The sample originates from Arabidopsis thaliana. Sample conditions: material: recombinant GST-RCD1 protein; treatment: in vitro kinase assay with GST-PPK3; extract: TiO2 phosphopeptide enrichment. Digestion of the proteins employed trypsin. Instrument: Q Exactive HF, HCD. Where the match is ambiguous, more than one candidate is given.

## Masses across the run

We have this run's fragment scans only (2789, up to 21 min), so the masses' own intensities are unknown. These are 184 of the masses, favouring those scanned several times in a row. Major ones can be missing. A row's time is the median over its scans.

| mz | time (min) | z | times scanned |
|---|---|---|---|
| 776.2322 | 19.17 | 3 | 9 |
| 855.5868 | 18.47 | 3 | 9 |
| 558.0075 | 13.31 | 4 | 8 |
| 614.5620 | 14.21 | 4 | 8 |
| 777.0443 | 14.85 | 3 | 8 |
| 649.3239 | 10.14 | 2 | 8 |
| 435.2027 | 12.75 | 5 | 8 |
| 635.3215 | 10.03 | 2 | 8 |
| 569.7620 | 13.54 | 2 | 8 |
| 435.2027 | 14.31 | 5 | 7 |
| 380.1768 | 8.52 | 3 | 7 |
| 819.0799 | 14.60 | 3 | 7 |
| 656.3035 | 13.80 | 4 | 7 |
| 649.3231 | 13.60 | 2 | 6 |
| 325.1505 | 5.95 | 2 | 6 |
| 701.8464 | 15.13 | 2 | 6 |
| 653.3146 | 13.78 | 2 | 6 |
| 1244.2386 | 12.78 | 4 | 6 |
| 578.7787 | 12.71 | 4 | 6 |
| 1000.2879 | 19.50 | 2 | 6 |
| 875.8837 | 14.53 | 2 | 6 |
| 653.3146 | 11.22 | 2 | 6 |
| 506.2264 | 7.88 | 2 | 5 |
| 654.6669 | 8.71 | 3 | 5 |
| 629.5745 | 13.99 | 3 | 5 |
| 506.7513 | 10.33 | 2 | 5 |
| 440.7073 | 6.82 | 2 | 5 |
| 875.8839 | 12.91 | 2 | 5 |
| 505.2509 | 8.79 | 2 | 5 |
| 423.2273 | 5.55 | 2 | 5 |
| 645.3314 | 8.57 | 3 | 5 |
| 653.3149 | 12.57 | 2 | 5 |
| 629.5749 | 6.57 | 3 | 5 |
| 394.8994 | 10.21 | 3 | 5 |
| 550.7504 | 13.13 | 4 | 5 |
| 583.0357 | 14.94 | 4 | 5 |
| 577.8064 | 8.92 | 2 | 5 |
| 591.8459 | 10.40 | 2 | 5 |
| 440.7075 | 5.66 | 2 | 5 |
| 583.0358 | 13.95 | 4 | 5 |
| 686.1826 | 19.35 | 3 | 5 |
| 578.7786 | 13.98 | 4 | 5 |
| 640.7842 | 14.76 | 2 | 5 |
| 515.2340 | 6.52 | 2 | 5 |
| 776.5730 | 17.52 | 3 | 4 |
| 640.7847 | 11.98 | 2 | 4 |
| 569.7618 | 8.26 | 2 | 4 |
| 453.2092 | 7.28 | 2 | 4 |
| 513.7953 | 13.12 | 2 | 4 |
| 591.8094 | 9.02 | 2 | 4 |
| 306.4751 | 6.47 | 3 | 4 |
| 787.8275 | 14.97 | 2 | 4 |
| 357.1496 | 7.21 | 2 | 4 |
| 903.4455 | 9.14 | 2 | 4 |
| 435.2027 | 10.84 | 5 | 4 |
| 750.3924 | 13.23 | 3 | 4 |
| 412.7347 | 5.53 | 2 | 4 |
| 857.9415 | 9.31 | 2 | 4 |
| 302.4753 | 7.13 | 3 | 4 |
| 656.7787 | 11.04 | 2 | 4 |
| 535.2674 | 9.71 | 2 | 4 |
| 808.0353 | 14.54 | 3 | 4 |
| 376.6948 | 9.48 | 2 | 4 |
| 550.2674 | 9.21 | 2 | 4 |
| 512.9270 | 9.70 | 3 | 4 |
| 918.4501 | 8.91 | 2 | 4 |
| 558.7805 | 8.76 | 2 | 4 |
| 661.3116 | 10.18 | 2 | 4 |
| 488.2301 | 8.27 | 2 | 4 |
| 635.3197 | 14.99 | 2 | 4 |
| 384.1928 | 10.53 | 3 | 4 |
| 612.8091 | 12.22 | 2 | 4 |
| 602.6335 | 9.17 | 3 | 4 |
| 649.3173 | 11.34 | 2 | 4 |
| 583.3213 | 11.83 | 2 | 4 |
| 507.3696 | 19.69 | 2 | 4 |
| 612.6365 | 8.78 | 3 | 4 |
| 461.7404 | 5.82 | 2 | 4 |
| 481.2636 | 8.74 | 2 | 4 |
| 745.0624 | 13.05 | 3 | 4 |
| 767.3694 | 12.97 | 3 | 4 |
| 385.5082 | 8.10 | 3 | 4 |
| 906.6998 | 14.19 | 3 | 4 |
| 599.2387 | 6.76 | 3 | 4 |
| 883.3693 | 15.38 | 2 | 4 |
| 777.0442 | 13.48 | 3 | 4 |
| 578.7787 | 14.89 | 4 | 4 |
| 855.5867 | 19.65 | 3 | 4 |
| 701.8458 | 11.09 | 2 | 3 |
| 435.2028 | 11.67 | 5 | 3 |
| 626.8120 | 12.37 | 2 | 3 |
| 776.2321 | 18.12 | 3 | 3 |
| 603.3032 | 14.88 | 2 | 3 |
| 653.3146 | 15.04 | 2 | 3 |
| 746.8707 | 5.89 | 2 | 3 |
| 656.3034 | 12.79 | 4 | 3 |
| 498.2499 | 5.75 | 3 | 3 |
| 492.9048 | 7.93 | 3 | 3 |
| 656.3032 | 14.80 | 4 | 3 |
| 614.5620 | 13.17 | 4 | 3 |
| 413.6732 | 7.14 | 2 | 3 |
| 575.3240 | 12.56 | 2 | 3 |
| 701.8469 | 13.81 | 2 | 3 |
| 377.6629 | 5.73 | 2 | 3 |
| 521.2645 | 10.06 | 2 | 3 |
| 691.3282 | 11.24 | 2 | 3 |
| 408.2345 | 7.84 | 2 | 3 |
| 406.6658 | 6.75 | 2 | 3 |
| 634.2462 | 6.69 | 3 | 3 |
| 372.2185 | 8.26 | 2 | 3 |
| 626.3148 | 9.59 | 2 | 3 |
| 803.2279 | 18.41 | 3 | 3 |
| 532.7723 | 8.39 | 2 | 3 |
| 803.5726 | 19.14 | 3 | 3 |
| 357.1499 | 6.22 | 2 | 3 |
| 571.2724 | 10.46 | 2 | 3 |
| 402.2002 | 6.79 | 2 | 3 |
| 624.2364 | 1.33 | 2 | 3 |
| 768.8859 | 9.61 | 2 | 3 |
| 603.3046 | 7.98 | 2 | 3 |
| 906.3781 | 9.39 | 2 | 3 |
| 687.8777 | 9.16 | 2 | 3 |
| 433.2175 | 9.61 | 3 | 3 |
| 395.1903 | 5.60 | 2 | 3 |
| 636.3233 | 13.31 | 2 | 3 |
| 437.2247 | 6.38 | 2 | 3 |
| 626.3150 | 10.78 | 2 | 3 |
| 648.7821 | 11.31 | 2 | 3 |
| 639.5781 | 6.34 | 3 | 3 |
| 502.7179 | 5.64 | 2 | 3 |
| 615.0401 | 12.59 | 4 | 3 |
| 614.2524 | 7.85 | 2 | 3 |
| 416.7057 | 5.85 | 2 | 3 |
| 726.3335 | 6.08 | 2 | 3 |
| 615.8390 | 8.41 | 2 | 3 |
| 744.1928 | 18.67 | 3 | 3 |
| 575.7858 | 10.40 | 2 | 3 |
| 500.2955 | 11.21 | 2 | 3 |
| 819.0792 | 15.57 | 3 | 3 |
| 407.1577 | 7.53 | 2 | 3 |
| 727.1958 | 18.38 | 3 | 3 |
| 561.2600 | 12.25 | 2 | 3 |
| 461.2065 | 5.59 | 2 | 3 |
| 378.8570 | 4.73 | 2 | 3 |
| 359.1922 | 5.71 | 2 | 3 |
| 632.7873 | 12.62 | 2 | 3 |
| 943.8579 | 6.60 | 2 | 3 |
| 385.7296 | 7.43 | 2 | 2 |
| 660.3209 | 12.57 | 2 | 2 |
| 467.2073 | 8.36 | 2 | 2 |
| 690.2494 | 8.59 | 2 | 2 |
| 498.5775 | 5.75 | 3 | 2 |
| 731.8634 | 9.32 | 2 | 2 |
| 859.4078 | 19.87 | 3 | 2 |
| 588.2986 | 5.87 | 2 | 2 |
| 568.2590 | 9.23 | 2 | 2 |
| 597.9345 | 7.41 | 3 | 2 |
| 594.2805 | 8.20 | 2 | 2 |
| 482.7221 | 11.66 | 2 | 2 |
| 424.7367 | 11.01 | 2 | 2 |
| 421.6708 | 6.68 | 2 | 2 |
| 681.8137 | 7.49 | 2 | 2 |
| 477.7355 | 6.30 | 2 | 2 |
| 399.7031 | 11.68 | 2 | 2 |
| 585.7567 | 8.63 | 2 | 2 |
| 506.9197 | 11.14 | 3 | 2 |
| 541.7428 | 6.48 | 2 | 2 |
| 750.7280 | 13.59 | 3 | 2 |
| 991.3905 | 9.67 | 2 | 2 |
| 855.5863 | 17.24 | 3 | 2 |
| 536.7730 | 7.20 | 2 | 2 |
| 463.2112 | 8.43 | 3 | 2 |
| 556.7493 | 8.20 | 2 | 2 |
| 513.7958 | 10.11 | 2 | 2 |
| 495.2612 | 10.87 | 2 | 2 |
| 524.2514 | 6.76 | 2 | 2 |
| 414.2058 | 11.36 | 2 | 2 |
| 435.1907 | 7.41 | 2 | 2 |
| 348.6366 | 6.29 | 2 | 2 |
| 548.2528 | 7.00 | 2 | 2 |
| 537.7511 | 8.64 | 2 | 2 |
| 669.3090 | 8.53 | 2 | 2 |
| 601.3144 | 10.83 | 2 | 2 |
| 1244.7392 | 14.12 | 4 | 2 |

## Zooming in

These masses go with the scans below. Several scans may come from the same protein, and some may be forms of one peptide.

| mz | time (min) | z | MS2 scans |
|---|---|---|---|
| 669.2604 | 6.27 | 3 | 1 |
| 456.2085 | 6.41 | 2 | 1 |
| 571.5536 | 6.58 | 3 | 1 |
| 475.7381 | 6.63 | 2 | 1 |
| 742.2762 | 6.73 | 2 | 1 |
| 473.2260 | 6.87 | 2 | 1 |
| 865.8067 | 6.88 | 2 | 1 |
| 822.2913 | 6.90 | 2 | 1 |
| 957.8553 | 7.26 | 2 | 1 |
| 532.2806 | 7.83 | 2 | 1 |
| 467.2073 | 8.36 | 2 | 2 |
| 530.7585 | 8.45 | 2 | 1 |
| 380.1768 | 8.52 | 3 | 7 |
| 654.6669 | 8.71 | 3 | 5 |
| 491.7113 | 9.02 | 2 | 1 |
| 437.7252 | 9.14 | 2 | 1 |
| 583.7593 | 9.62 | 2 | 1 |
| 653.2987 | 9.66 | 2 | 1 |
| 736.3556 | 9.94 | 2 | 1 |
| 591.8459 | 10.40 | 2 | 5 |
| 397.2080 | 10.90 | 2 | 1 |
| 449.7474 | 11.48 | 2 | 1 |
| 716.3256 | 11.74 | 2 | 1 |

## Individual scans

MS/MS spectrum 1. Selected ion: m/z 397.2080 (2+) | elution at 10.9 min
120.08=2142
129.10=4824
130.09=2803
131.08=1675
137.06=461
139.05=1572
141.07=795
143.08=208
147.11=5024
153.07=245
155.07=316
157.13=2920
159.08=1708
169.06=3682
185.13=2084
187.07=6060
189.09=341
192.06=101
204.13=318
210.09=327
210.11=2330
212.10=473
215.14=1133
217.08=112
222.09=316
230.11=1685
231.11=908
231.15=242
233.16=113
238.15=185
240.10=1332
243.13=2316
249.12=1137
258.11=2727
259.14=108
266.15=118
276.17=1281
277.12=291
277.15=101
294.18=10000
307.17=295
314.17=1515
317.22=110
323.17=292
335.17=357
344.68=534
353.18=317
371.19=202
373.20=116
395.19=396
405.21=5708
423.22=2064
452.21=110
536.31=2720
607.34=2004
Labelled peaks: 120.08 [Imm-F], 129.10 [y(1)-H2O], 130.09 [y(1)-NH3], 143.08 [internal-AA], 147.11 [y(1)], 157.13 [internal-AI-CO], 159.08 [a(2)], 169.06 [b(2)-H2O], 185.13 [internal-AI], 187.07 [b(2)], 215.14 [internal-IE-CO], 230.11 [a(3)], 240.10 [b(3)-H2O], 243.13 [internal-IE], 249.12 [internal-EF-CO], 258.11 [b(3)], 276.17 [y(2)-H2O], 277.12 [internal-EF], 277.15 [y(2)-NH3], 294.18 [y(2)], 314.17 [internal-AIE], 353.18 [b(4)-H2O], 371.19 [b(4)], 405.21 [y(3)-H2O], 423.22 [y(3)], 536.31 [y(4)], 607.34 [y(5)]
First choice: [+27.9949]-SAAIEFK (80%); S[+27.9949]AAIEFK (5%)
Positional isomers that this scan does not fully resolve.
Source protein: Inactive poly [ADP-ribose] polymerase RCD1 (RCD1, Q8RY59)

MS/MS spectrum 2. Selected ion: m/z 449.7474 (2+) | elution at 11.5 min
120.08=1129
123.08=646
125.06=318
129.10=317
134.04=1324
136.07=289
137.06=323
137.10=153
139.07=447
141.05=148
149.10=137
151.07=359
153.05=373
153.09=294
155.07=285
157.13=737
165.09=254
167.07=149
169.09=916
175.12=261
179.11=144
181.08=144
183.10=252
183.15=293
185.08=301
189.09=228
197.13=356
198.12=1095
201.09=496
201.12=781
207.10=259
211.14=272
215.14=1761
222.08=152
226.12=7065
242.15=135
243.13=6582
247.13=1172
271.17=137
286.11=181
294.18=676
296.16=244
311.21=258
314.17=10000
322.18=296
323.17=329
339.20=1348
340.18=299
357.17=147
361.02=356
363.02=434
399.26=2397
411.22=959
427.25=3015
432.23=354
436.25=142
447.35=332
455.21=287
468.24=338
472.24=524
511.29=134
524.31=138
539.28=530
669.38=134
Labelled peaks: 134.04 [y(1)], 183.15 [internal-IP-CO], 198.12 [internal-PQ-CO], 201.09 [internal-EA], 211.14 [internal-IP], 215.14 [a(2)], 226.12 [internal-PQ], 242.15 [internal-QI], 243.13 [b(2)], 247.13 [y(2)], 296.16 [b(3)-H2O], 314.17 [b(3)], 339.20 [internal-IPQ], 357.17 [y(3)-H2O], 399.26 [a(4)], 411.22 [internal-EAIP], 427.25 [b(4)], 455.21 [y(4)-NH3], 472.24 [y(4)], 524.31 [b(5)]
First choice: IEAIPQID (99%)
Source protein: Glutathione S-transferase class-mu 26 kDa isozyme (P08515, Schistosoma japonicum)

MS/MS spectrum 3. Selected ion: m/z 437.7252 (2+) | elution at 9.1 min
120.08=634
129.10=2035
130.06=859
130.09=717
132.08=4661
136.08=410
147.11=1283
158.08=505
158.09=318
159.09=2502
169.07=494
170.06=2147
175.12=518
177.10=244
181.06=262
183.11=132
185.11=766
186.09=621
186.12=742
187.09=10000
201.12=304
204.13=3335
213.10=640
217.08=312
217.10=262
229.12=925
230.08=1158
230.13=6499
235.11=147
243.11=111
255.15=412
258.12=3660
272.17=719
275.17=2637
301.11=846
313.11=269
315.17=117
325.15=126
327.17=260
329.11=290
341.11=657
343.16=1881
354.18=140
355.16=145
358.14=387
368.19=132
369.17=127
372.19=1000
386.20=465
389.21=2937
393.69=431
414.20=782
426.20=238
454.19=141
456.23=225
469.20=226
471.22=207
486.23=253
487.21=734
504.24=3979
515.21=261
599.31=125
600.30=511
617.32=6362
Labelled peaks: 129.10 [y(1)-H2O], 130.09 [y(1)-NH3], 147.11 [y(1)], 158.09 [internal-NA-CO], 159.09 [Imm-W], 186.09 [internal-NA], 186.12 [y(2)-H2O], 201.12 [internal-ID-CO], 204.13 [y(2)], 229.12 [internal-ID], 230.08 [internal-DN], 230.13 [a(2)], 243.11 [internal-NAG], 258.12 [b(2)], 275.17 [y(3)], 301.11 [internal-DNA], 343.16 [internal-IDN], 358.14 [internal-DNAG], 372.19 [y(4)-NH3], 389.21 [y(4)], 393.69 [y(7)-NH3^2], 414.20 [internal-IDNA], 486.23 [b(4)], 487.21 [y(5)-NH3], 504.24 [y(5)], 599.31 [y(6)-H2O], 600.30 [y(6)-NH3], 617.32 [y(6)]
First choice: AWIDNAGK (99%)
Source protein: Inactive poly [ADP-ribose] polymerase RCD1 (RCD1, Q8RY59)

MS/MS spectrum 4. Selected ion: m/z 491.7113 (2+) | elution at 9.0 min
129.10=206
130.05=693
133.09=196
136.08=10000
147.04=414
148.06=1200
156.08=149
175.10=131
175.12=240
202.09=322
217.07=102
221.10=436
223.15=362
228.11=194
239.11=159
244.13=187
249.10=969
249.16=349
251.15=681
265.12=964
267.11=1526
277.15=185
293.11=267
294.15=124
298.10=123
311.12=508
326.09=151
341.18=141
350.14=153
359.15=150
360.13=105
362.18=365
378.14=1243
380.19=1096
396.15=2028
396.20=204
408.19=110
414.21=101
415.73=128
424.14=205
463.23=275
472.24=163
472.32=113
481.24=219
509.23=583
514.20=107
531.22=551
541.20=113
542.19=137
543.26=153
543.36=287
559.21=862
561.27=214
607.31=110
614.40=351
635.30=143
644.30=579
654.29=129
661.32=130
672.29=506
Labelled peaks: 130.05 [y(1)-H2O], 136.08 [Imm-Y], 148.06 [y(1)], 223.15 [internal-HL-CO], 239.11 [internal-EH-CO], 249.10 [internal-EH-H2O], 249.16 [internal-LY-CO], 251.15 [internal-HL], 265.12 [a(2)], 267.11 [internal-EH], 277.15 [internal-LY], 293.11 [b(2)], 311.12 [y(2)], 362.18 [internal-EHL-H2O], 378.14 [internal-EEH-H2O], 380.19 [internal-EHL], 396.15 [internal-EEH], 414.21 [internal-HLY], 509.23 [internal-EEHL], 531.22 [a(4)], 541.20 [b(4)-H2O], 543.26 [y(4)-H2O], 559.21 [b(4)], 561.27 [y(4)], 644.30 [a(5)], 654.29 [b(5)-H2O], 672.29 [b(5)]
First choice: YEEHLYE (95%)
Source protein: Glutathione S-transferase class-mu 26 kDa isozyme (P08515, Schistosoma japonicum)

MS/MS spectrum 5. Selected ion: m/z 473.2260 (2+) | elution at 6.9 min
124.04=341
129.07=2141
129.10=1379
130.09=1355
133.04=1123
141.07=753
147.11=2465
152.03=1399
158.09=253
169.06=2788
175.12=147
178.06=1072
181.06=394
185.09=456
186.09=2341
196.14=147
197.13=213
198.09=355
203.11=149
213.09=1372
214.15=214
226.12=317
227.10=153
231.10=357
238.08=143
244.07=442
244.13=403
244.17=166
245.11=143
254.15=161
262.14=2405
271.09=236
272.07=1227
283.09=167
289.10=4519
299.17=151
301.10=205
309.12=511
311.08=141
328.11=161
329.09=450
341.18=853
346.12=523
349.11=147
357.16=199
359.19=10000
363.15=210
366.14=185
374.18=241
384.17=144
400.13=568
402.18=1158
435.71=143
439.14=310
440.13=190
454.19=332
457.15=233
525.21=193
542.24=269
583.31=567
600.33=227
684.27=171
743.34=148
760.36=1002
Labelled peaks: 129.10 [y(1)-H2O], 130.09 [y(1)-NH3], 133.04 [Imm-C(cam)], 147.11 [y(1)], 158.09 [a(2)], 169.06 [b(2)-NH3], 185.09 [internal-PD-CO], 186.09 [b(2)], 213.09 [internal-PD], 244.13 [y(2)-H2O], 245.11 [y(2)-NH3], 262.14 [y(2)], 289.10 [internal-QC[+57.0215]], 328.11 [b(3)-H2O], 329.09 [b(3)-NH3], 341.18 [y(3)-H2O], 346.12 [b(3)], 359.19 [y(3)], 402.18 [internal-C[+57.0215]QI], 435.71 [y(7)-H2O^2], 457.15 [b(4)-NH3], 583.31 [y(5)-NH3], 600.33 [y(5)], 743.34 [y(6)-NH3], 760.36 [y(6)]
First choice: GQC[+57.0215]QIPDK (99%)
Source protein: Inactive poly [ADP-ribose] polymerase RCD1 (RCD1, Q8RY59)

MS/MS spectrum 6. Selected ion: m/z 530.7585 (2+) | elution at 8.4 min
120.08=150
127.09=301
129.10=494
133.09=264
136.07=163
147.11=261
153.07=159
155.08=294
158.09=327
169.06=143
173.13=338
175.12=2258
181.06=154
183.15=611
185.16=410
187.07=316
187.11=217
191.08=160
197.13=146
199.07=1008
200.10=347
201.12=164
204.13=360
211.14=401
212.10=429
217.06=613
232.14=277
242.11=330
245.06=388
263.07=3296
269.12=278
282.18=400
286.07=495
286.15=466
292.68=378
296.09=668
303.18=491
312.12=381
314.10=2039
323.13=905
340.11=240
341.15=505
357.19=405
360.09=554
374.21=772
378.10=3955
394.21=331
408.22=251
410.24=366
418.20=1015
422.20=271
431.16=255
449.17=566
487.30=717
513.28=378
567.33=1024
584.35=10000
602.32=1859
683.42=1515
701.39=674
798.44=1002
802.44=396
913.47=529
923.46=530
Labelled peaks: 158.09 [y(1)-NH3], 175.12 [y(1)], 183.15 [internal-PL-CO], 197.13 [internal-VP], 199.07 [b(2)-CH4SO], 200.10 [internal-AQ], 211.14 [internal-PL], 245.06 [b(2)-H2O], 263.07 [b(2)], 282.18 [internal-PLA], 286.15 [y(2)-NH3], 292.68 [y(5)^2], 303.18 [y(2)], 314.10 [b(3)-CH4SO], 357.19 [y(3)-NH3], 360.09 [b(3)-H2O], 374.21 [y(3)], 378.10 [b(3)], 410.24 [internal-PLAQ], 487.30 [y(4)], 567.33 [y(5)-NH3], 584.35 [y(5)], 683.42 [y(6)], 798.44 [y(7)], 913.47 [y(8)]
First choice: M[+15.9949]DDVPLAQR (99%)
Source protein: Inactive poly [ADP-ribose] polymerase RCD1 (RCD1, Q8RY59)

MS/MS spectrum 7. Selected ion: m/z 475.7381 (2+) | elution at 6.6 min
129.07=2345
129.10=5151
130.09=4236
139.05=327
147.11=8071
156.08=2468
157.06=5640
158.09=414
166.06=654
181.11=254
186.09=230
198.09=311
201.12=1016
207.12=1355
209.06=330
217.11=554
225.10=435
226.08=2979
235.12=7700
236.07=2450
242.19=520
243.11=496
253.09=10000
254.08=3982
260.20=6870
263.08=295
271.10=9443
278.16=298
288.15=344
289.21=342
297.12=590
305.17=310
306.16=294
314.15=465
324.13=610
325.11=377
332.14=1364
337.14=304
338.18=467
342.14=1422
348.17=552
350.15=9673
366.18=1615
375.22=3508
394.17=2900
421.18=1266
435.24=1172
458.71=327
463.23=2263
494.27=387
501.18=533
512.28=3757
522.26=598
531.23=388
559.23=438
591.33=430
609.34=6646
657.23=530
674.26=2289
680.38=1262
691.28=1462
Labelled peaks: 129.07 [a(1)], 129.10 [y(1)-H2O], 130.09 [y(1)-NH3], 147.11 [y(1)], 157.06 [b(1)], 158.09 [internal-NA-CO], 186.09 [internal-NA], 207.12 [internal-PH-CO], 235.12 [internal-PH], 242.19 [y(2)-H2O], 243.11 [a(2)], 253.09 [b(2)-H2O], 254.08 [b(2)-NH3], 260.20 [y(2)], 271.10 [b(2)], 305.17 [y(5)^2], 306.16 [internal-APH], 314.15 [a(3)], 324.13 [b(3)-H2O], 325.11 [b(3)-NH3], 337.14 [b(6)-H2O^2], 342.14 [b(3)], 350.15 [internal-PHD], 366.18 [internal-HDI], 375.22 [y(3)], 394.17 [b(7)-NH3^2], 421.18 [b(4)-H2O], 463.23 [internal-PHDI], 494.27 [y(4)-H2O], 512.28 [y(4)], 559.23 [b(5)-NH3], 591.33 [y(5)-H2O], 609.34 [y(5)], 674.26 [b(6)-NH3], 680.38 [y(6)], 691.28 [b(6)]
First choice: [+27.9949]-QNAPHDIK (75%)
Source protein: Inactive poly [ADP-ribose] polymerase RCD1 (RCD1, Q8RY59), if the peptide is right

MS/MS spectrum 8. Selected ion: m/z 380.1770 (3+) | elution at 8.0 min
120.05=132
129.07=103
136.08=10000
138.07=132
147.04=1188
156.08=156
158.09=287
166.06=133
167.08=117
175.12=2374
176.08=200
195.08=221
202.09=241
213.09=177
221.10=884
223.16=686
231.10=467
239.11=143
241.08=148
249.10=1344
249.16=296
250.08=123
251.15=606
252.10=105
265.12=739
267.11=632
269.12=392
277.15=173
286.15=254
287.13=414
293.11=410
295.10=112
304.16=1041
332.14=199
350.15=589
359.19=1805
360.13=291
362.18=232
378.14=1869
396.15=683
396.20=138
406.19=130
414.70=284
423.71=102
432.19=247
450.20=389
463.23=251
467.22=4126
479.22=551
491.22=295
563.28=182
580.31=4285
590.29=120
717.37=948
Relative to scan 4, the neutral mass is about 156.10 Da heavier. Recurring here: scan 4's b(2). Shifted by that mass: that scan's y(1) to 304.16 (y(2) here), y(2) to 467.22 (y(3) here), y(4) to 717.37 (y(5) here).
Labelled peaks: 136.08 [Imm-Y], 158.09 [y(1)-NH3], 175.12 [y(1)], 223.16 [internal-HL-CO], 239.11 [internal-EH-CO], 249.10 [internal-EH-H2O], 249.16 [internal-LY-CO], 251.15 [internal-HL], 265.12 [a(2)], 267.11 [internal-EH], 277.15 [internal-LY], 286.15 [y(2)-H2O], 287.13 [y(2)-NH3], 293.11 [b(2)], 304.16 [y(2)], 359.19 [y(5)^2], 378.14 [internal-EEH-H2O], 396.15 [internal-EEH], 414.70 [y(6)-H2O^2], 423.71 [y(6)^2], 450.20 [y(3)-NH3], 467.22 [y(3)], 479.22 [y(7)-H2O^2], 563.28 [y(4)-NH3], 580.31 [y(4)], 717.37 [y(5)]
First choice: YEEHLYER (99%)
Source protein: Glutathione S-transferase class-mu 26 kDa isozyme (P08515, Schistosoma japonicum)

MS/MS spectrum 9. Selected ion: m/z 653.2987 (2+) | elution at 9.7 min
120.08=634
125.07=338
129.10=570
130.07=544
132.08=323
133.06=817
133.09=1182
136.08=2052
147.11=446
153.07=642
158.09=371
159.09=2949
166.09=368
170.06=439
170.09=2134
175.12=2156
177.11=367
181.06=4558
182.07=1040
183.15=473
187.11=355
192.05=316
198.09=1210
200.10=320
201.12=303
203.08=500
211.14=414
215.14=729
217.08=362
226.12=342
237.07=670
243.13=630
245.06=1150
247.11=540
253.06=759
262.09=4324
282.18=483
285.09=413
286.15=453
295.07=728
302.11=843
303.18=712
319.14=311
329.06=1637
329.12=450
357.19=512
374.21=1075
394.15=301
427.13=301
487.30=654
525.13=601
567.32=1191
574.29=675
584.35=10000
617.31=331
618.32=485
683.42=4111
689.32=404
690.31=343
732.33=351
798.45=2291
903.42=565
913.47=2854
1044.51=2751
Against scan 6, the neutral mass is about 245.08 Da heavier. Shared peaks include that scan's y(1), y(2), y(3), y(4), y(5), y(6), y(7) and y(8).
Labelled peaks: 158.09 [y(1)-NH3], 175.12 [y(1)], 183.15 [internal-PL-CO], 198.09 [b(2)-CH4SO], 200.10 [internal-AQ], 211.14 [internal-PL], 245.06 [b(2)-NH3], 262.09 [b(2)], 282.18 [internal-PLA], 286.15 [y(2)-NH3], 303.18 [y(2)], 329.12 [b(3)-CH4SO], 357.19 [y(3)-NH3], 374.21 [y(3)], 487.30 [y(4)], 567.32 [y(5)-NH3], 584.35 [y(5)], 683.42 [y(6)], 798.45 [y(7)], 913.47 [y(8)], 1044.51 [y(9)]
First choice: NM[+15.9949]MDDVPLAQR (99%)
Source protein: Inactive poly [ADP-ribose] polymerase RCD1 (RCD1, Q8RY59)

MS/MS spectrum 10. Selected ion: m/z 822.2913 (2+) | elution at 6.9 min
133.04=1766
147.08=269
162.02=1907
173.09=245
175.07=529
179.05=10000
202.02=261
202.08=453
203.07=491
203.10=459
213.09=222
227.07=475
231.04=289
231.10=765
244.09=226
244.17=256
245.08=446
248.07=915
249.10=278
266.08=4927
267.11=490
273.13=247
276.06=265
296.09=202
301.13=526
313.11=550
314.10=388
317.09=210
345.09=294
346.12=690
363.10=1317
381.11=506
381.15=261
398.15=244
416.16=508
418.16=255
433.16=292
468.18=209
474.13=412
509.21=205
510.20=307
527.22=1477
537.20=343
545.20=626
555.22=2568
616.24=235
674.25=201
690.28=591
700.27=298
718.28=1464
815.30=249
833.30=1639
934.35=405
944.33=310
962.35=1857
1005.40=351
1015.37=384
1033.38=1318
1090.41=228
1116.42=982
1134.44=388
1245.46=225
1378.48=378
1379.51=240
Labelled peaks: 133.04 [Imm-C(cam)], 147.08 [a(2)], 173.09 [internal-AT], 175.07 [b(2)], 179.05 [y(1)], 202.08 [internal-SN], 203.07 [internal-DS], 203.10 [internal-TE-CO], 213.09 [internal-TE-H2O], 227.07 [internal-DE-H2O], 231.10 [internal-TE], 244.09 [internal-NE], 245.08 [internal-DE], 248.07 [y(2)-H2O], 249.10 [internal-EH-H2O], 266.08 [y(2)], 267.11 [internal-EH], 273.13 [internal-HY-CO], 301.13 [internal-HY], 346.12 [internal-TED], 363.10 [y(3)-H2O], 381.11 [y(3)], 381.15 [internal-NEH], 416.16 [internal-HYD], 418.16 [b(4)], 433.16 [internal-TEDS], 468.18 [internal-SNEH], 527.22 [a(5)], 537.20 [b(5)-H2O], 545.20 [internal-EHYD], 555.22 [b(5)], 690.28 [a(6)], 700.27 [b(6)-H2O], 718.28 [b(6)], 815.30 [b(7)-H2O], 833.30 [b(7)], 934.35 [a(8)], 944.33 [b(8)-H2O], 962.35 [b(8)], 1005.40 [a(9)], 1015.37 [b(9)-H2O], 1033.38 [b(9)], 1116.42 [b(10)-H2O], 1134.44 [b(10)], 1245.46 [b(11)-H2O]
First choice: SSNEHYDEATEDSC[+57.0215] (99%)
Source protein: Inactive poly [ADP-ribose] polymerase RCD1 (RCD1, Q8RY59)

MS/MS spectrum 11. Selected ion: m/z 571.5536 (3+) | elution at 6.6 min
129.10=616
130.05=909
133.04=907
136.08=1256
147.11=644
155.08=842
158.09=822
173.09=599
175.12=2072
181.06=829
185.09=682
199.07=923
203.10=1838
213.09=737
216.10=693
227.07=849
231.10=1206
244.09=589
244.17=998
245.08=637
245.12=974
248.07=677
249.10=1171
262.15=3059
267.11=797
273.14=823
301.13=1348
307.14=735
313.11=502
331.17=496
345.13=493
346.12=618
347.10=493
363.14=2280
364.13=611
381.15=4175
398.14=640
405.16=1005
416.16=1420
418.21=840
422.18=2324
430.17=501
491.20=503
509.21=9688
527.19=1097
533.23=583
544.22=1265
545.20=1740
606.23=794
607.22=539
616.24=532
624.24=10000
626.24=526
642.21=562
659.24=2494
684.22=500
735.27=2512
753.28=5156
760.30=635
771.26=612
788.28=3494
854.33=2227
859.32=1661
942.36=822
Labelled peaks: 133.04 [Imm-C(cam)], 136.08 [Imm-Y], 155.08 [internal-AT-H2O], 158.09 [y(1)-NH3], 173.09 [internal-AT], 175.12 [y(1)], 203.10 [internal-TE-CO], 213.09 [internal-TE-H2O], 216.10 [a(2)], 227.07 [b(2)-NH3], 231.10 [internal-TE], 244.09 [b(2)], 245.08 [internal-DE], 245.12 [y(2)-NH3], 248.07 [internal-SC[+57.0215]], 249.10 [internal-EH-H2O], 262.15 [y(2)], 267.11 [internal-EH], 273.14 [internal-HY-CO], 301.13 [internal-HY], 363.14 [b(3)-H2O], 364.13 [b(3)-NH3], 381.15 [b(3)], 405.16 [y(3)-NH3], 416.16 [internal-HYD], 422.18 [y(3)], 430.17 [internal-EHY], 491.20 [y(4)-H2O], 509.21 [y(4)], 527.19 [b(4)-NH3], 544.22 [b(4)], 545.20 [internal-EHYD], 606.23 [y(5)-H2O], 607.22 [y(5)-NH3], 624.24 [y(5)], 642.21 [b(5)-NH3], 659.24 [b(5)], 753.28 [y(6)], 771.26 [b(6)-NH3], 788.28 [b(6)], 854.33 [y(7)], 859.32 [b(7)], 942.36 [b(8)-H2O]
First choice: NEHYDEATEDSC[+57.0215]SR (99%)
Source protein: Inactive poly [ADP-ribose] polymerase RCD1 (RCD1, Q8RY59)

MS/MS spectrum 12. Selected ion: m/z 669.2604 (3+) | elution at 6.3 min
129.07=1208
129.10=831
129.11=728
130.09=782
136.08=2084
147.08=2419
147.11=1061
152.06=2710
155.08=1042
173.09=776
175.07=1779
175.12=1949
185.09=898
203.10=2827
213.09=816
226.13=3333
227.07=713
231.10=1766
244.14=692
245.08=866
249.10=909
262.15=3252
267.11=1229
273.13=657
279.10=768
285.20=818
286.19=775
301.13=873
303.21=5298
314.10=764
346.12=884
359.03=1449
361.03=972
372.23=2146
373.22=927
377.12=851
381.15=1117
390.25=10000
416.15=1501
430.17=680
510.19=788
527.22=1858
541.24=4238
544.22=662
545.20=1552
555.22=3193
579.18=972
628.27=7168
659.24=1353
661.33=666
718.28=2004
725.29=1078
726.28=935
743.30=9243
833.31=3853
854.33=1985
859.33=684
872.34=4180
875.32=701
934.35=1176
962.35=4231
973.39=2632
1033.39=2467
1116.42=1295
Relative to scan 10, the neutral mass is about 362.19 Da heavier. Recurring here: that scan's b(2), b(5), b(6), b(7), b(8) and b(9). Moved by the same mass: scan 10's y(1) to 541.24 (y(4) here), y(2) to 628.27 (y(5) here), y(3) to 743.30 (y(6) here).
Labelled peaks: 129.10 [y(1)-H2O], 129.11 [Imm-R], 130.09 [y(1)-NH3], 136.08 [Imm-Y], 147.08 [a(2)], 147.11 [y(1)], 155.08 [internal-AT-H2O], 173.09 [internal-AT], 175.07 [b(2)], 203.10 [internal-TE-CO], 213.09 [internal-TE-H2O], 226.13 [internal-SR-H2O], 227.07 [internal-DE-H2O], 231.10 [internal-TE], 244.14 [internal-SR], 245.08 [internal-DE], 249.10 [internal-EH-H2O], 267.11 [internal-EH], 273.13 [internal-HY-CO], 279.10 [internal-YD], 285.20 [y(2)-H2O], 286.19 [y(2)-NH3], 301.13 [internal-HY], 303.21 [y(2)], 346.12 [internal-TED], 372.23 [y(3)-H2O], 373.22 [y(3)-NH3], 381.15 [internal-NEH], 390.25 [y(3)], 416.15 [internal-HYD], 541.24 [y(4)], 544.22 [internal-NEHY], 545.20 [internal-EHYD], 555.22 [b(5)], 628.27 [y(5)], 718.28 [b(6)], 725.29 [y(6)-H2O], 726.28 [y(12)^2], 743.30 [y(6)], 833.31 [b(7)], 854.33 [y(7)-H2O], 859.33 [y(14)^2], 872.34 [y(7)], 934.35 [a(8)], 962.35 [b(8)], 973.39 [y(8)], 1033.39 [b(9)], 1116.42 [b(10)-H2O]
First choice: SSNEHYDEATEDSC[+47.9847]SRK (90%)
Source protein: Inactive poly [ADP-ribose] polymerase RCD1 (RCD1, Q8RY59)

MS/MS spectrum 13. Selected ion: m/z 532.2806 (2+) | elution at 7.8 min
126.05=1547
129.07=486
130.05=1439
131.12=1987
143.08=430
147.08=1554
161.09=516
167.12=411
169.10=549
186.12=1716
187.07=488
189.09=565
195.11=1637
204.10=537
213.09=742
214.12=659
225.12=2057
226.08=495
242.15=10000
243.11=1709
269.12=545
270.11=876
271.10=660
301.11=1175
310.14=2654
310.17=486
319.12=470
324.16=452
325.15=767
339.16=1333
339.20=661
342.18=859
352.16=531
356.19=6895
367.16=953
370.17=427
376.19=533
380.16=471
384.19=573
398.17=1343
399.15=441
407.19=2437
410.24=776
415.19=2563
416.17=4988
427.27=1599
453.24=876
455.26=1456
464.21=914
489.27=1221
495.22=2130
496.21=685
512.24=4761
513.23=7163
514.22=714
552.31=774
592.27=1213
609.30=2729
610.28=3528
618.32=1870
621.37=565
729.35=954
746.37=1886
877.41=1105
Labelled peaks: 129.07 [y(1)-H2O], 130.05 [y(1)-NH3], 147.08 [y(1)], 167.12 [internal-PP-CO], 186.12 [internal-NV-CO], 187.07 [y(2)-NH3], 195.11 [internal-PP], 204.10 [y(2)], 214.12 [internal-NV], 225.12 [b(2)-NH3], 242.15 [b(2)], 243.11 [internal-QN], 269.12 [internal-PNG], 301.11 [y(3)-NH3], 339.16 [b(3)-NH3], 342.18 [internal-QNV], 356.19 [b(3)], 398.17 [y(4)-NH3], 415.19 [y(4)], 427.27 [a(4)], 455.26 [b(4)], 495.22 [y(5)-NH3], 512.24 [y(5)], 552.31 [b(5)], 592.27 [y(6)-NH3], 609.30 [y(6)]
First choice: LQNVPPPNGQ (99%)
Source protein: Inactive poly [ADP-ribose] polymerase RCD1 (RCD1, Q8RY59)

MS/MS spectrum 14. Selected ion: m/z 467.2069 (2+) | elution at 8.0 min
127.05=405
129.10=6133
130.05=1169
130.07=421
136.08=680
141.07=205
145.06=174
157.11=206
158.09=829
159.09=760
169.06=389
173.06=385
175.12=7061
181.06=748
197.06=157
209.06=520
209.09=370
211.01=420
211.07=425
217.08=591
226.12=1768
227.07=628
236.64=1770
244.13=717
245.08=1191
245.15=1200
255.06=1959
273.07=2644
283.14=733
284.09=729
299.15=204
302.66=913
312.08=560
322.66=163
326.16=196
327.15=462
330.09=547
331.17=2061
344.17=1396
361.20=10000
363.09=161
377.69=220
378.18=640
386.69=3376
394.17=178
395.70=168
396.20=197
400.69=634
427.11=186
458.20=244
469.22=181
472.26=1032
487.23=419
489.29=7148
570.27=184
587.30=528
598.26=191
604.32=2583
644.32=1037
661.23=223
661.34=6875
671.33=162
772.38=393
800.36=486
Labelled peaks: 145.06 [internal-GD-CO], 157.11 [y(1)-H2O], 158.09 [y(1)-NH3], 159.09 [Imm-W], 173.06 [internal-GD], 175.12 [y(1)], 244.13 [internal-DK], 245.08 [a(2)], 255.06 [b(2)-H2O], 273.07 [b(2)], 302.66 [y(4)^2], 312.08 [b(3)-H2O], 322.66 [y(5)-NH3^2], 330.09 [b(3)], 331.17 [y(5)^2], 344.17 [y(2)-NH3], 361.20 [y(2)], 386.69 [y(6)-H2O^2], 395.70 [y(6)^2], 427.11 [b(4)-H2O], 458.20 [p-H2O^2], 472.26 [y(3)-NH3], 487.23 [internal-GDKW], 489.29 [y(3)], 587.30 [y(4)-NH3], 604.32 [y(4)], 644.32 [y(5)-NH3], 661.34 [y(5)]
First choice: [+27.9949]-DEGDKWR (90%)
Source protein: Glutathione S-transferase class-mu 26 kDa isozyme (P08515, Schistosoma japonicum)

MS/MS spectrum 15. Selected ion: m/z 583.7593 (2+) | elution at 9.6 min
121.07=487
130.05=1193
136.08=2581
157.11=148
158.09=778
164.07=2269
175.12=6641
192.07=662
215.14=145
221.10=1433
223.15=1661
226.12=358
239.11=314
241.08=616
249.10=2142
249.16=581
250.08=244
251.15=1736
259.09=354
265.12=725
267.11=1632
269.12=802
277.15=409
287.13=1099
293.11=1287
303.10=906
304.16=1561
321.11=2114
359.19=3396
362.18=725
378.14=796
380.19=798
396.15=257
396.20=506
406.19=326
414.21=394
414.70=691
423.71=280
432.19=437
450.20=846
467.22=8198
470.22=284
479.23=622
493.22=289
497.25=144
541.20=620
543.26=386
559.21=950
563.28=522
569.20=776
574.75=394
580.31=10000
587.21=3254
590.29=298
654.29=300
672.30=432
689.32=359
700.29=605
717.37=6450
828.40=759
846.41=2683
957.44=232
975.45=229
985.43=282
Relative to scan 8, this peptide measures about 27.99 Da heavier. The peaks in common include scan 8's y(1), y(2), y(3), y(4), y(5), y(5)^2 and y(6)^2. Moved by the same mass: scan 8's b(2) to 321.11.
Labelled peaks: 136.08 [Imm-Y], 157.11 [y(1)-H2O], 158.09 [y(1)-NH3], 164.07 [a(1)], 175.12 [y(1)], 192.07 [b(1)], 223.15 [internal-HL-CO], 239.11 [internal-EH-CO], 241.08 [internal-EE-H2O], 249.10 [internal-EH-H2O], 249.16 [internal-LY-CO], 251.15 [internal-HL], 259.09 [internal-EE], 267.11 [internal-EH], 277.15 [internal-LY], 287.13 [y(2)-NH3], 293.11 [a(2)], 303.10 [b(2)-H2O], 304.16 [y(2)], 321.11 [b(2)], 359.19 [y(5)^2], 362.18 [internal-EHL-H2O], 378.14 [internal-EEH-H2O], 380.19 [internal-EHL], 396.15 [internal-EEH], 406.19 [internal-LYE], 414.21 [internal-HLY], 414.70 [y(6)-H2O^2], 423.71 [y(6)^2], 432.19 [b(6)^2], 450.20 [y(3)-NH3], 467.22 [y(3)], 479.23 [y(7)-H2O^2], 543.26 [internal-EHLY], 559.21 [a(4)], 563.28 [y(4)-NH3], 569.20 [b(4)-H2O], 574.75 [p-H2O^2], 580.31 [y(4)], 587.21 [b(4)], 672.30 [a(5)], 700.29 [b(5)], 717.37 [y(5)], 828.40 [y(6)-H2O], 846.41 [y(6)], 957.44 [y(7)-H2O], 975.45 [y(7)]
First choice: [+27.9949]-YEEHLYER (90%)
Source protein: Glutathione S-transferase class-mu 26 kDa isozyme (P08515, Schistosoma japonicum)

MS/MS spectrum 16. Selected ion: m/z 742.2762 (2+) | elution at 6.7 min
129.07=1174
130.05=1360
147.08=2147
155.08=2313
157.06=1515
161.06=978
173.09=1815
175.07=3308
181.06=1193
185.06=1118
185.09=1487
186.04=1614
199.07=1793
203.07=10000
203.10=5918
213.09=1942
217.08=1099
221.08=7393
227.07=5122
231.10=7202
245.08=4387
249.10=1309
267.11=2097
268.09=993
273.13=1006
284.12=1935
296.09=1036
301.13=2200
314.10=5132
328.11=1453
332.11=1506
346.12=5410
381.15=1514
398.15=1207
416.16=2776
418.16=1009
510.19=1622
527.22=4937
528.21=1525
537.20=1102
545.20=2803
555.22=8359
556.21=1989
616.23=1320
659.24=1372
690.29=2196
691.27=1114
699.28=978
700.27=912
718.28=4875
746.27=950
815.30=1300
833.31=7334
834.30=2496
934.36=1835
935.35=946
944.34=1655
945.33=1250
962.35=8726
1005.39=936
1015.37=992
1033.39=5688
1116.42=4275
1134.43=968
Against scan 10, the neutral mass is about 160.03 Da lighter. The peaks in common include that scan's b(2), b(4), b(5), b(6), b(7), b(8), b(9) and b(10). Shifted by that mass: that scan's y(3) to 221.08 (y(2) here).
Labelled peaks: 147.08 [a(2)], 155.08 [internal-AT-H2O], 157.06 [b(2)-H2O], 173.09 [internal-AT], 175.07 [b(2)], 203.07 [y(2)-H2O], 203.10 [internal-TE-CO], 213.09 [internal-TE-H2O], 217.08 [internal-DE-CO], 221.08 [y(2)], 227.07 [internal-DE-H2O], 231.10 [internal-TE], 245.08 [internal-DE], 249.10 [internal-EH-H2O], 267.11 [internal-EH], 273.13 [internal-HY-CO], 301.13 [internal-HY], 328.11 [internal-TED-H2O], 332.11 [y(3)-H2O], 346.12 [internal-TED], 381.15 [internal-NEH], 416.16 [internal-HYD], 418.16 [b(4)], 527.22 [a(5)], 537.20 [b(5)-H2O], 545.20 [internal-EHYD], 555.22 [b(5)], 690.29 [a(6)], 700.27 [b(6)-H2O], 718.28 [b(6)], 815.30 [b(7)-H2O], 833.31 [b(7)], 934.36 [a(8)], 944.34 [b(8)-H2O], 945.33 [b(8)-NH3], 962.35 [b(8)], 1005.39 [a(9)], 1015.37 [b(9)-H2O], 1033.39 [b(9)], 1116.42 [b(10)-H2O], 1134.43 [b(10)]
First choice: SSNEHYDEATEDS (99%)
Source protein: Inactive poly [ADP-ribose] polymerase RCD1 (RCD1, Q8RY59)

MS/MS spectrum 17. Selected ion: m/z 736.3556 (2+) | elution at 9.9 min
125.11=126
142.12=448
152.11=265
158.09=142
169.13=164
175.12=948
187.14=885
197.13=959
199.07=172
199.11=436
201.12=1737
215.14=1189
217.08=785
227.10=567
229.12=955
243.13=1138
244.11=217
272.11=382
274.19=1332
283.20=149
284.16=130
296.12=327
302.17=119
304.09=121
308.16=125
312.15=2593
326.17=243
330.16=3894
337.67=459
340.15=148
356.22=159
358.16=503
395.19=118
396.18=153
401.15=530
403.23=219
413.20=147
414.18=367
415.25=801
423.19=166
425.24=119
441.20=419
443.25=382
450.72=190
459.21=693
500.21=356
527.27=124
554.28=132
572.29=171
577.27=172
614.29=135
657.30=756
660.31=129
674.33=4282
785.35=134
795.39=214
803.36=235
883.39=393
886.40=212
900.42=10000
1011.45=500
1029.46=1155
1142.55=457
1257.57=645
Labelled peaks: 158.09 [y(1)-NH3], 175.12 [y(1)], 199.07 [internal-ES-H2O], 201.12 [internal-SL], 215.14 [a(2)], 217.08 [internal-ES], 243.13 [b(2)], 302.17 [a(3)], 312.15 [b(3)-H2O], 330.16 [b(3)], 415.25 [a(4)], 425.24 [b(4)-H2O], 443.25 [b(4)], 450.72 [y(7)^2], 459.21 [internal-ESLE], 554.28 [b(5)-H2O], 572.29 [b(5)], 883.39 [y(7)-NH3], 900.42 [y(7)], 1011.45 [y(8)-H2O], 1029.46 [y(8)], 1142.55 [y(9)]
First choice: IESLEFDYDGKR (75%)
Source protein: Pre-mRNA-splicing factor SLU7 (AXX17_At3g39820, A0A178VI94), if the peptide is right

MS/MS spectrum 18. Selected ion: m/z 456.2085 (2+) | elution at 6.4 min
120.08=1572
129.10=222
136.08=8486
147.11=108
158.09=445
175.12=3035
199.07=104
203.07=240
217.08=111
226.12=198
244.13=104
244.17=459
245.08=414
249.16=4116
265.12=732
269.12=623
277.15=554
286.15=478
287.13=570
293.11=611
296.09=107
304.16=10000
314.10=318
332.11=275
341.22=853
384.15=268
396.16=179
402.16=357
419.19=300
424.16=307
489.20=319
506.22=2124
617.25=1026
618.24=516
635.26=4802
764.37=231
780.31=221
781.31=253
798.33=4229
Labelled peaks: 136.08 [Imm-Y], 158.09 [y(1)-NH3], 175.12 [y(1)], 199.07 [internal-ES-H2O], 203.07 [internal-SD], 217.08 [internal-ES], 245.08 [internal-DE], 249.16 [a(2)], 265.12 [internal-YE-CO], 277.15 [b(2)], 286.15 [y(2)-H2O], 287.13 [y(2)-NH3], 293.11 [internal-YE], 304.16 [y(2)], 314.10 [internal-ESD-H2O], 332.11 [internal-ESD], 402.16 [y(3)-NH3], 419.19 [y(3)], 506.22 [y(4)], 617.25 [y(5)-H2O], 618.24 [y(5)-NH3], 635.26 [y(5)], 780.31 [y(6)-H2O], 798.33 [y(6)]
First choice: IYESDER (99%)
Source protein: Inactive poly [ADP-ribose] polymerase RCD1 (RCD1, Q8RY59)

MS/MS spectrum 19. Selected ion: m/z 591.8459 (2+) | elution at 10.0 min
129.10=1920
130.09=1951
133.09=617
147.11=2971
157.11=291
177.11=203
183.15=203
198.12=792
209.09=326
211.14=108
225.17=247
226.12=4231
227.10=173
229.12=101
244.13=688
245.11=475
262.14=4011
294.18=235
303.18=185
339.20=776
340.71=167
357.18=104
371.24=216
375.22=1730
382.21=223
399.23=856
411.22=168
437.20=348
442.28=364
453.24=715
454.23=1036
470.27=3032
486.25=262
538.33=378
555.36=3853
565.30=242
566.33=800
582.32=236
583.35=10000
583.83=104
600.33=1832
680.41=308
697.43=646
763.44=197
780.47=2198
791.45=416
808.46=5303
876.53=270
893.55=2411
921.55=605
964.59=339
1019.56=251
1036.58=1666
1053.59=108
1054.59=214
Labelled peaks: 129.10 [y(1)-H2O], 130.09 [y(1)-NH3], 147.11 [y(1)], 183.15 [internal-IP-CO], 198.12 [internal-PQ-CO], 211.14 [internal-IP], 226.12 [internal-PQ], 229.12 [internal-ID], 244.13 [y(2)-H2O], 245.11 [y(2)-NH3], 262.14 [y(2)], 339.20 [internal-IPQ], 340.71 [b(6)^2], 357.18 [internal-QID], 371.24 [a(3)], 375.22 [y(3)], 382.21 [b(3)-NH3], 399.23 [b(3)], 411.22 [internal-EAIP], 442.28 [a(4)], 453.24 [b(4)-NH3], 454.23 [internal-PQID], 470.27 [b(4)], 486.25 [y(4)-NH3], 555.36 [a(5)], 566.33 [b(5)-NH3], 582.32 [y(5)-H2O], 583.35 [b(5)], 600.33 [y(5)], 680.41 [b(6)], 780.47 [a(7)], 808.46 [b(7)], 893.55 [a(8)], 921.55 [b(8)], 1019.56 [b(9)-NH3], 1036.58 [b(9)]
First choice: RIEAIPQIDK (99%)
Source protein: Glutathione S-transferase class-mu 26 kDa isozyme (P08515, Schistosoma japonicum)

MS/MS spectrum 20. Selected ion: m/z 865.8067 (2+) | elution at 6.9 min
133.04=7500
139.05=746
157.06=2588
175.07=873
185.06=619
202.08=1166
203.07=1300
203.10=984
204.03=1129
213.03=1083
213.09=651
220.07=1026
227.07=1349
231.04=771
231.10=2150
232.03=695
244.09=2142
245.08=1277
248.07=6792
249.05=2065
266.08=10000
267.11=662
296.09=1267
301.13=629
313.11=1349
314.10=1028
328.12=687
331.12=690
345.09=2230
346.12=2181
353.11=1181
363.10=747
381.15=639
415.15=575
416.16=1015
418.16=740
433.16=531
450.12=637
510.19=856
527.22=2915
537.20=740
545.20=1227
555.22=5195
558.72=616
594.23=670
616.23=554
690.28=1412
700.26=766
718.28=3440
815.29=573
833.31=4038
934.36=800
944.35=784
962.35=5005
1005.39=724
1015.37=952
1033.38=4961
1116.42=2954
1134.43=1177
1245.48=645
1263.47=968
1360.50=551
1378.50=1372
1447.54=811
Compared with scan 10, this peptide measures about 87.03 Da heavier. Shared peaks include scan 10's b(2), b(4), b(5), b(6), b(7), b(8), b(9) and b(10). Moved by the same mass: scan 10's y(1) to 266.08 (y(2) here), y(2) to 353.11 (y(3) here).
Labelled peaks: 133.04 [Imm-C(cam)], 157.06 [b(2)-H2O], 175.07 [b(2)], 185.06 [internal-DS-H2O], 202.08 [internal-SN], 203.07 [internal-DS], 203.10 [internal-TE-CO], 213.09 [internal-TE-H2O], 227.07 [internal-DE-H2O], 231.10 [internal-TE], 244.09 [internal-NE], 245.08 [internal-DE], 248.07 [y(2)-H2O], 266.08 [y(2)], 267.11 [internal-EH], 301.13 [internal-HY], 313.11 [internal-SNE-H2O], 328.12 [internal-TED-H2O], 331.12 [internal-SNE], 345.09 [internal-DSC[+57.0215]-H2O], 346.12 [internal-TED], 353.11 [y(3)], 363.10 [internal-DSC[+57.0215]], 381.15 [internal-NEH], 416.16 [internal-HYD], 418.16 [b(4)], 433.16 [internal-TEDS], 450.12 [y(4)-H2O], 527.22 [a(5)], 537.20 [b(5)-H2O], 545.20 [internal-EHYD], 555.22 [b(5)], 558.72 [b(10)-H2O^2], 690.28 [a(6)], 700.26 [b(6)-H2O], 718.28 [b(6)], 815.29 [b(7)-H2O], 833.31 [b(7)], 934.36 [a(8)], 962.35 [b(8)], 1005.39 [a(9)], 1015.37 [b(9)-H2O], 1033.38 [b(9)], 1116.42 [b(10)-H2O], 1134.43 [b(10)], 1263.47 [b(11)], 1360.50 [b(12)-H2O], 1378.50 [b(12)]
First choice: SSNEHYDEATEDSC[+57.0215]S (99%)
Source protein: Inactive poly [ADP-ribose] polymerase RCD1 (RCD1, Q8RY59)

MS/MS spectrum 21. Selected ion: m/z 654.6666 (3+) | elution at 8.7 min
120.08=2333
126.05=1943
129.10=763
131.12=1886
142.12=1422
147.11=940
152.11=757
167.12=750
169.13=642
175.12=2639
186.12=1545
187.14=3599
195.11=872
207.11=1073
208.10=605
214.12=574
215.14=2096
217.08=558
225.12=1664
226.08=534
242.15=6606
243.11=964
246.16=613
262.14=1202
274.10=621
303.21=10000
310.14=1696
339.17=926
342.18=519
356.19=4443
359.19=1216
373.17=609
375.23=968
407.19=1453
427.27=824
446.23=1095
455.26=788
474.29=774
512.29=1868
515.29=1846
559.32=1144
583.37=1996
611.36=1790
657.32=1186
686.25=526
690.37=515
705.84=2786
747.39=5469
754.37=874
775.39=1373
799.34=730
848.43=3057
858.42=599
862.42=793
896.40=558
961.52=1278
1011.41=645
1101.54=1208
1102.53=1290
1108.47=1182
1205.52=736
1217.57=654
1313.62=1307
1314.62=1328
Compared with scan 13, the neutral mass is about 898.43 Da heavier. Recurring here: that scan's b(2), b(3) and b(4). Moved by the same mass: that scan's y(4) to 1313.62 (y(11) here).
Labelled peaks: 175.12 [y(1)], 225.12 [b(2)-NH3], 242.15 [b(2)], 303.21 [y(2)], 310.14 [internal-PPN[+0.9840]], 339.17 [b(3)-NH3], 342.18 [internal-QNV], 356.19 [b(3)], 407.19 [internal-PPPN[+0.9840]], 427.27 [a(4)], 455.26 [b(4)], 515.29 [y(4)], 657.32 [y(11)^2], 686.25 [internal-PN[+0.9840]GQC[+57.0215]Q], 705.84 [y(12)^2], 754.37 [y(13)^2], 1101.54 [y(9)], 1313.62 [y(11)], 1314.62 [y(11) iso1]
First choice: LQNVPPPN[+0.9840]GQC[+57.0215]QIPDKR (90%); LQNVPPPNGQC[+57.0215]Q[+0.9840]IPDKR (5%)
Positional isomers that this scan does not fully resolve.
Source protein: Inactive poly [ADP-ribose] polymerase RCD1 (RCD1, Q8RY59)

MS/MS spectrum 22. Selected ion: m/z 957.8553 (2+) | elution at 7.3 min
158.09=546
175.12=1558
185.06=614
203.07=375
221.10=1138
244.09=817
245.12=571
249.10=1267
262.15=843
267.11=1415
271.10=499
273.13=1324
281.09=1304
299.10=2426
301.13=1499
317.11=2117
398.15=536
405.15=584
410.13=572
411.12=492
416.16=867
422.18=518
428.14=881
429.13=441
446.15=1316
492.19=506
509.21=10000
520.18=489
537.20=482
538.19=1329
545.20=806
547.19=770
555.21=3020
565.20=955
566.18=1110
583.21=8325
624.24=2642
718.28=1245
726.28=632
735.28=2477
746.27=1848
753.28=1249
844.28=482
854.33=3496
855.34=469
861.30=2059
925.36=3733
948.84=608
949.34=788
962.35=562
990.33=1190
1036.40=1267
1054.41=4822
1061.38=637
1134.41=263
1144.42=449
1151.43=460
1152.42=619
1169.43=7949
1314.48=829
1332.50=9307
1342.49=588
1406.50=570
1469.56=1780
Relative to scan 11, this peptide measures about 202.06 Da heavier. The peaks in common include scan 11's y(1), y(2), y(3), y(4), y(5), y(6) and y(7). Shifted by that mass: scan 11's b(2) to 446.15 (b(4) here), b(3) to 583.21 (b(5) here), b(4) to 746.27 (b(6) here), b(5) to 861.30 (b(7) here), b(6) to 990.33 (b(8) here).
Labelled peaks: 158.09 [y(1)-NH3], 175.12 [y(1)], 185.06 [b(2)-H2O], 203.07 [b(2)], 244.09 [internal-NE], 245.12 [y(2)-NH3], 249.10 [internal-EH-H2O], 262.15 [y(2)], 267.11 [internal-EH], 273.13 [internal-HY-CO], 299.10 [b(3)-H2O], 301.13 [internal-HY], 317.11 [b(3)], 405.15 [y(3)-NH3], 416.16 [internal-HYD], 422.18 [y(3)], 428.14 [b(4)-H2O], 429.13 [b(4)-NH3], 446.15 [b(4)], 492.19 [y(4)-NH3], 509.21 [y(4)], 545.20 [internal-EHYD], 555.21 [a(5)], 565.20 [b(5)-H2O], 566.18 [b(5)-NH3], 583.21 [b(5)], 624.24 [y(5)], 718.28 [a(6)], 726.28 [y(12)-H2O^2], 735.28 [y(12)^2], 746.27 [b(6)], 753.28 [y(6)], 854.33 [y(7)], 861.30 [b(7)], 925.36 [y(8)], 948.84 [p-H2O^2], 949.34 [p-NH3^2], 962.35 [a(8)], 990.33 [b(8)], 1036.40 [y(9)-H2O], 1054.41 [y(9)], 1061.38 [b(9)], 1144.42 [b(10)-H2O], 1151.43 [y(10)-H2O], 1152.42 [y(10)-NH3], 1169.43 [y(10)], 1314.48 [y(11)-H2O], 1332.50 [y(11)], 1406.50 [b(12)], 1469.56 [y(12)]
First choice: [+27.9949]-SSNEHYDEATEDSC[+57.0215]SR (75%); SS[+27.9949]NEHYDEATEDSC[+57.0215]SR (5%); S[+27.9949]SNEHYDEATEDSC[+57.0215]SR (5%)
Positional isomers that this scan does not fully resolve.
Source protein: Inactive poly [ADP-ribose] polymerase RCD1 (RCD1, Q8RY59)

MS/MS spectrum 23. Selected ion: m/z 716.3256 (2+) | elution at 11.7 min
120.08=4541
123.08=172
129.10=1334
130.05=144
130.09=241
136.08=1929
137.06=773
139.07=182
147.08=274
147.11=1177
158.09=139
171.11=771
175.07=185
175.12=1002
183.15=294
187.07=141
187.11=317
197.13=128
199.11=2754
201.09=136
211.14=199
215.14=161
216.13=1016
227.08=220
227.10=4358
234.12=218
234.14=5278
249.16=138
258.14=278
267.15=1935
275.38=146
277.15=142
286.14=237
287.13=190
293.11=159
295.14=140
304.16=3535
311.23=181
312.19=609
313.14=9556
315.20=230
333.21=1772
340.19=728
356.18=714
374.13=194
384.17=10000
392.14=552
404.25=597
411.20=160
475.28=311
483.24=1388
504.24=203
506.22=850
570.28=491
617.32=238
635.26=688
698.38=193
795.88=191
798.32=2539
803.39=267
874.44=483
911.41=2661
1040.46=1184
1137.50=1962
Relative to scan 18, the neutral mass is about 520.23 Da heavier. Shared peaks include scan 18's y(1), y(2), y(4), y(5) and y(6).
Labelled peaks: 120.08 [Imm-F], 136.08 [Imm-Y], 158.09 [y(1)-NH3], 175.12 [y(1)], 267.15 [a(2)], 287.13 [y(2)-NH3], 295.14 [b(2)], 304.16 [y(2)], 340.19 [internal-PEI], 506.22 [y(4)], 635.26 [y(5)], 798.32 [y(6)], 911.41 [y(7)], 1040.46 [y(8)], 1137.50 [y(9)]
First choice: FFPEIYESDER (99%)
Source protein: Inactive poly [ADP-ribose] polymerase RCD1 (RCD1, Q8RY59)

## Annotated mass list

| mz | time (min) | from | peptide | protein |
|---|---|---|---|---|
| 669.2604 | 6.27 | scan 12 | SSNEHYDEATEDSC[+47.9847]SRK | RCD1 |
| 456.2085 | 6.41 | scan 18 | IYESDER | RCD1 |
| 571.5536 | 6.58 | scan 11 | NEHYDEATEDSC[+57.0215]SR | RCD1 |
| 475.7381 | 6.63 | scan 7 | [+27.9949]-QNAPHDIK (uncertain) | RCD1, if the peptide is right |
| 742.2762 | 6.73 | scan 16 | SSNEHYDEATEDS | RCD1 |
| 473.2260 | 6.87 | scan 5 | GQC[+57.0215]QIPDK | RCD1 |
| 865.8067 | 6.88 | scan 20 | SSNEHYDEATEDSC[+57.0215]S | RCD1 |
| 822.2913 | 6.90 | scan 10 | SSNEHYDEATEDSC[+57.0215] | RCD1 |
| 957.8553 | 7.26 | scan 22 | [+27.9949]-SSNEHYDEATEDSC[+57.0215]SR (site uncertain) | RCD1 |
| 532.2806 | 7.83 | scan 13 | LQNVPPPNGQ | RCD1 |
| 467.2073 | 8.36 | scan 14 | [+27.9949]-DEGDKWR | Glutathione S-transferase class-mu 26 kDa isozyme (P08515) |
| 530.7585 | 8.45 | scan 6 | M[+15.9949]DDVPLAQR | RCD1 |
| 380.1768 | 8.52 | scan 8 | YEEHLYER | Glutathione S-transferase class-mu 26 kDa isozyme (P08515) |
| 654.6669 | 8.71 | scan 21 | LQNVPPPN[+0.9840]GQC[+57.0215]QIPDKR (site uncertain) | RCD1 |
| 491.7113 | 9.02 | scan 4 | YEEHLYE | Glutathione S-transferase class-mu 26 kDa isozyme (P08515) |
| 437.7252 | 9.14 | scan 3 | AWIDNAGK | RCD1 |
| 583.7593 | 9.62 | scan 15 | [+27.9949]-YEEHLYER | Glutathione S-transferase class-mu 26 kDa isozyme (P08515) |
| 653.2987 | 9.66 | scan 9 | NM[+15.9949]MDDVPLAQR | RCD1 |
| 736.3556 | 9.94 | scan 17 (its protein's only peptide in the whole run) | IESLEFDYDGKR (uncertain) | Pre-mRNA-splicing factor SLU7 (A0A178VI94), if the peptide is right (rests on one peptide) |
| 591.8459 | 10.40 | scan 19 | RIEAIPQIDK | Glutathione S-transferase class-mu 26 kDa isozyme (P08515) |
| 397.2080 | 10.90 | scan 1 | [+27.9949]-SAAIEFK (site uncertain) | RCD1 |
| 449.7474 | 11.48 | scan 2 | IEAIPQID | Glutathione S-transferase class-mu 26 kDa isozyme (P08515) |
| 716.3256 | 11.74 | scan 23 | FFPEIYESDER | RCD1 |

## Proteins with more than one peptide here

- Scans 1, 3, 5, 6, 9, 10, 11, 12, 13, 16, 18, 20, 21, 22 and 23: 15 peptides of Inactive poly [ADP-ribose] polymerase RCD1 (RCD1, Q8RY59). These scans cover residues 40-56, 119-125, 152-159, 161-171 and 219-246 of its 589 residues. Scan 7 may belong here too.
- Scans 2, 4, 8, 14, 15 and 19: 5 peptides of Glutathione S-transferase class-mu 26 kDa isozyme (P08515, Schistosoma japonicum). These scans cover residues 28-42 and 182-191 of its 218 residues.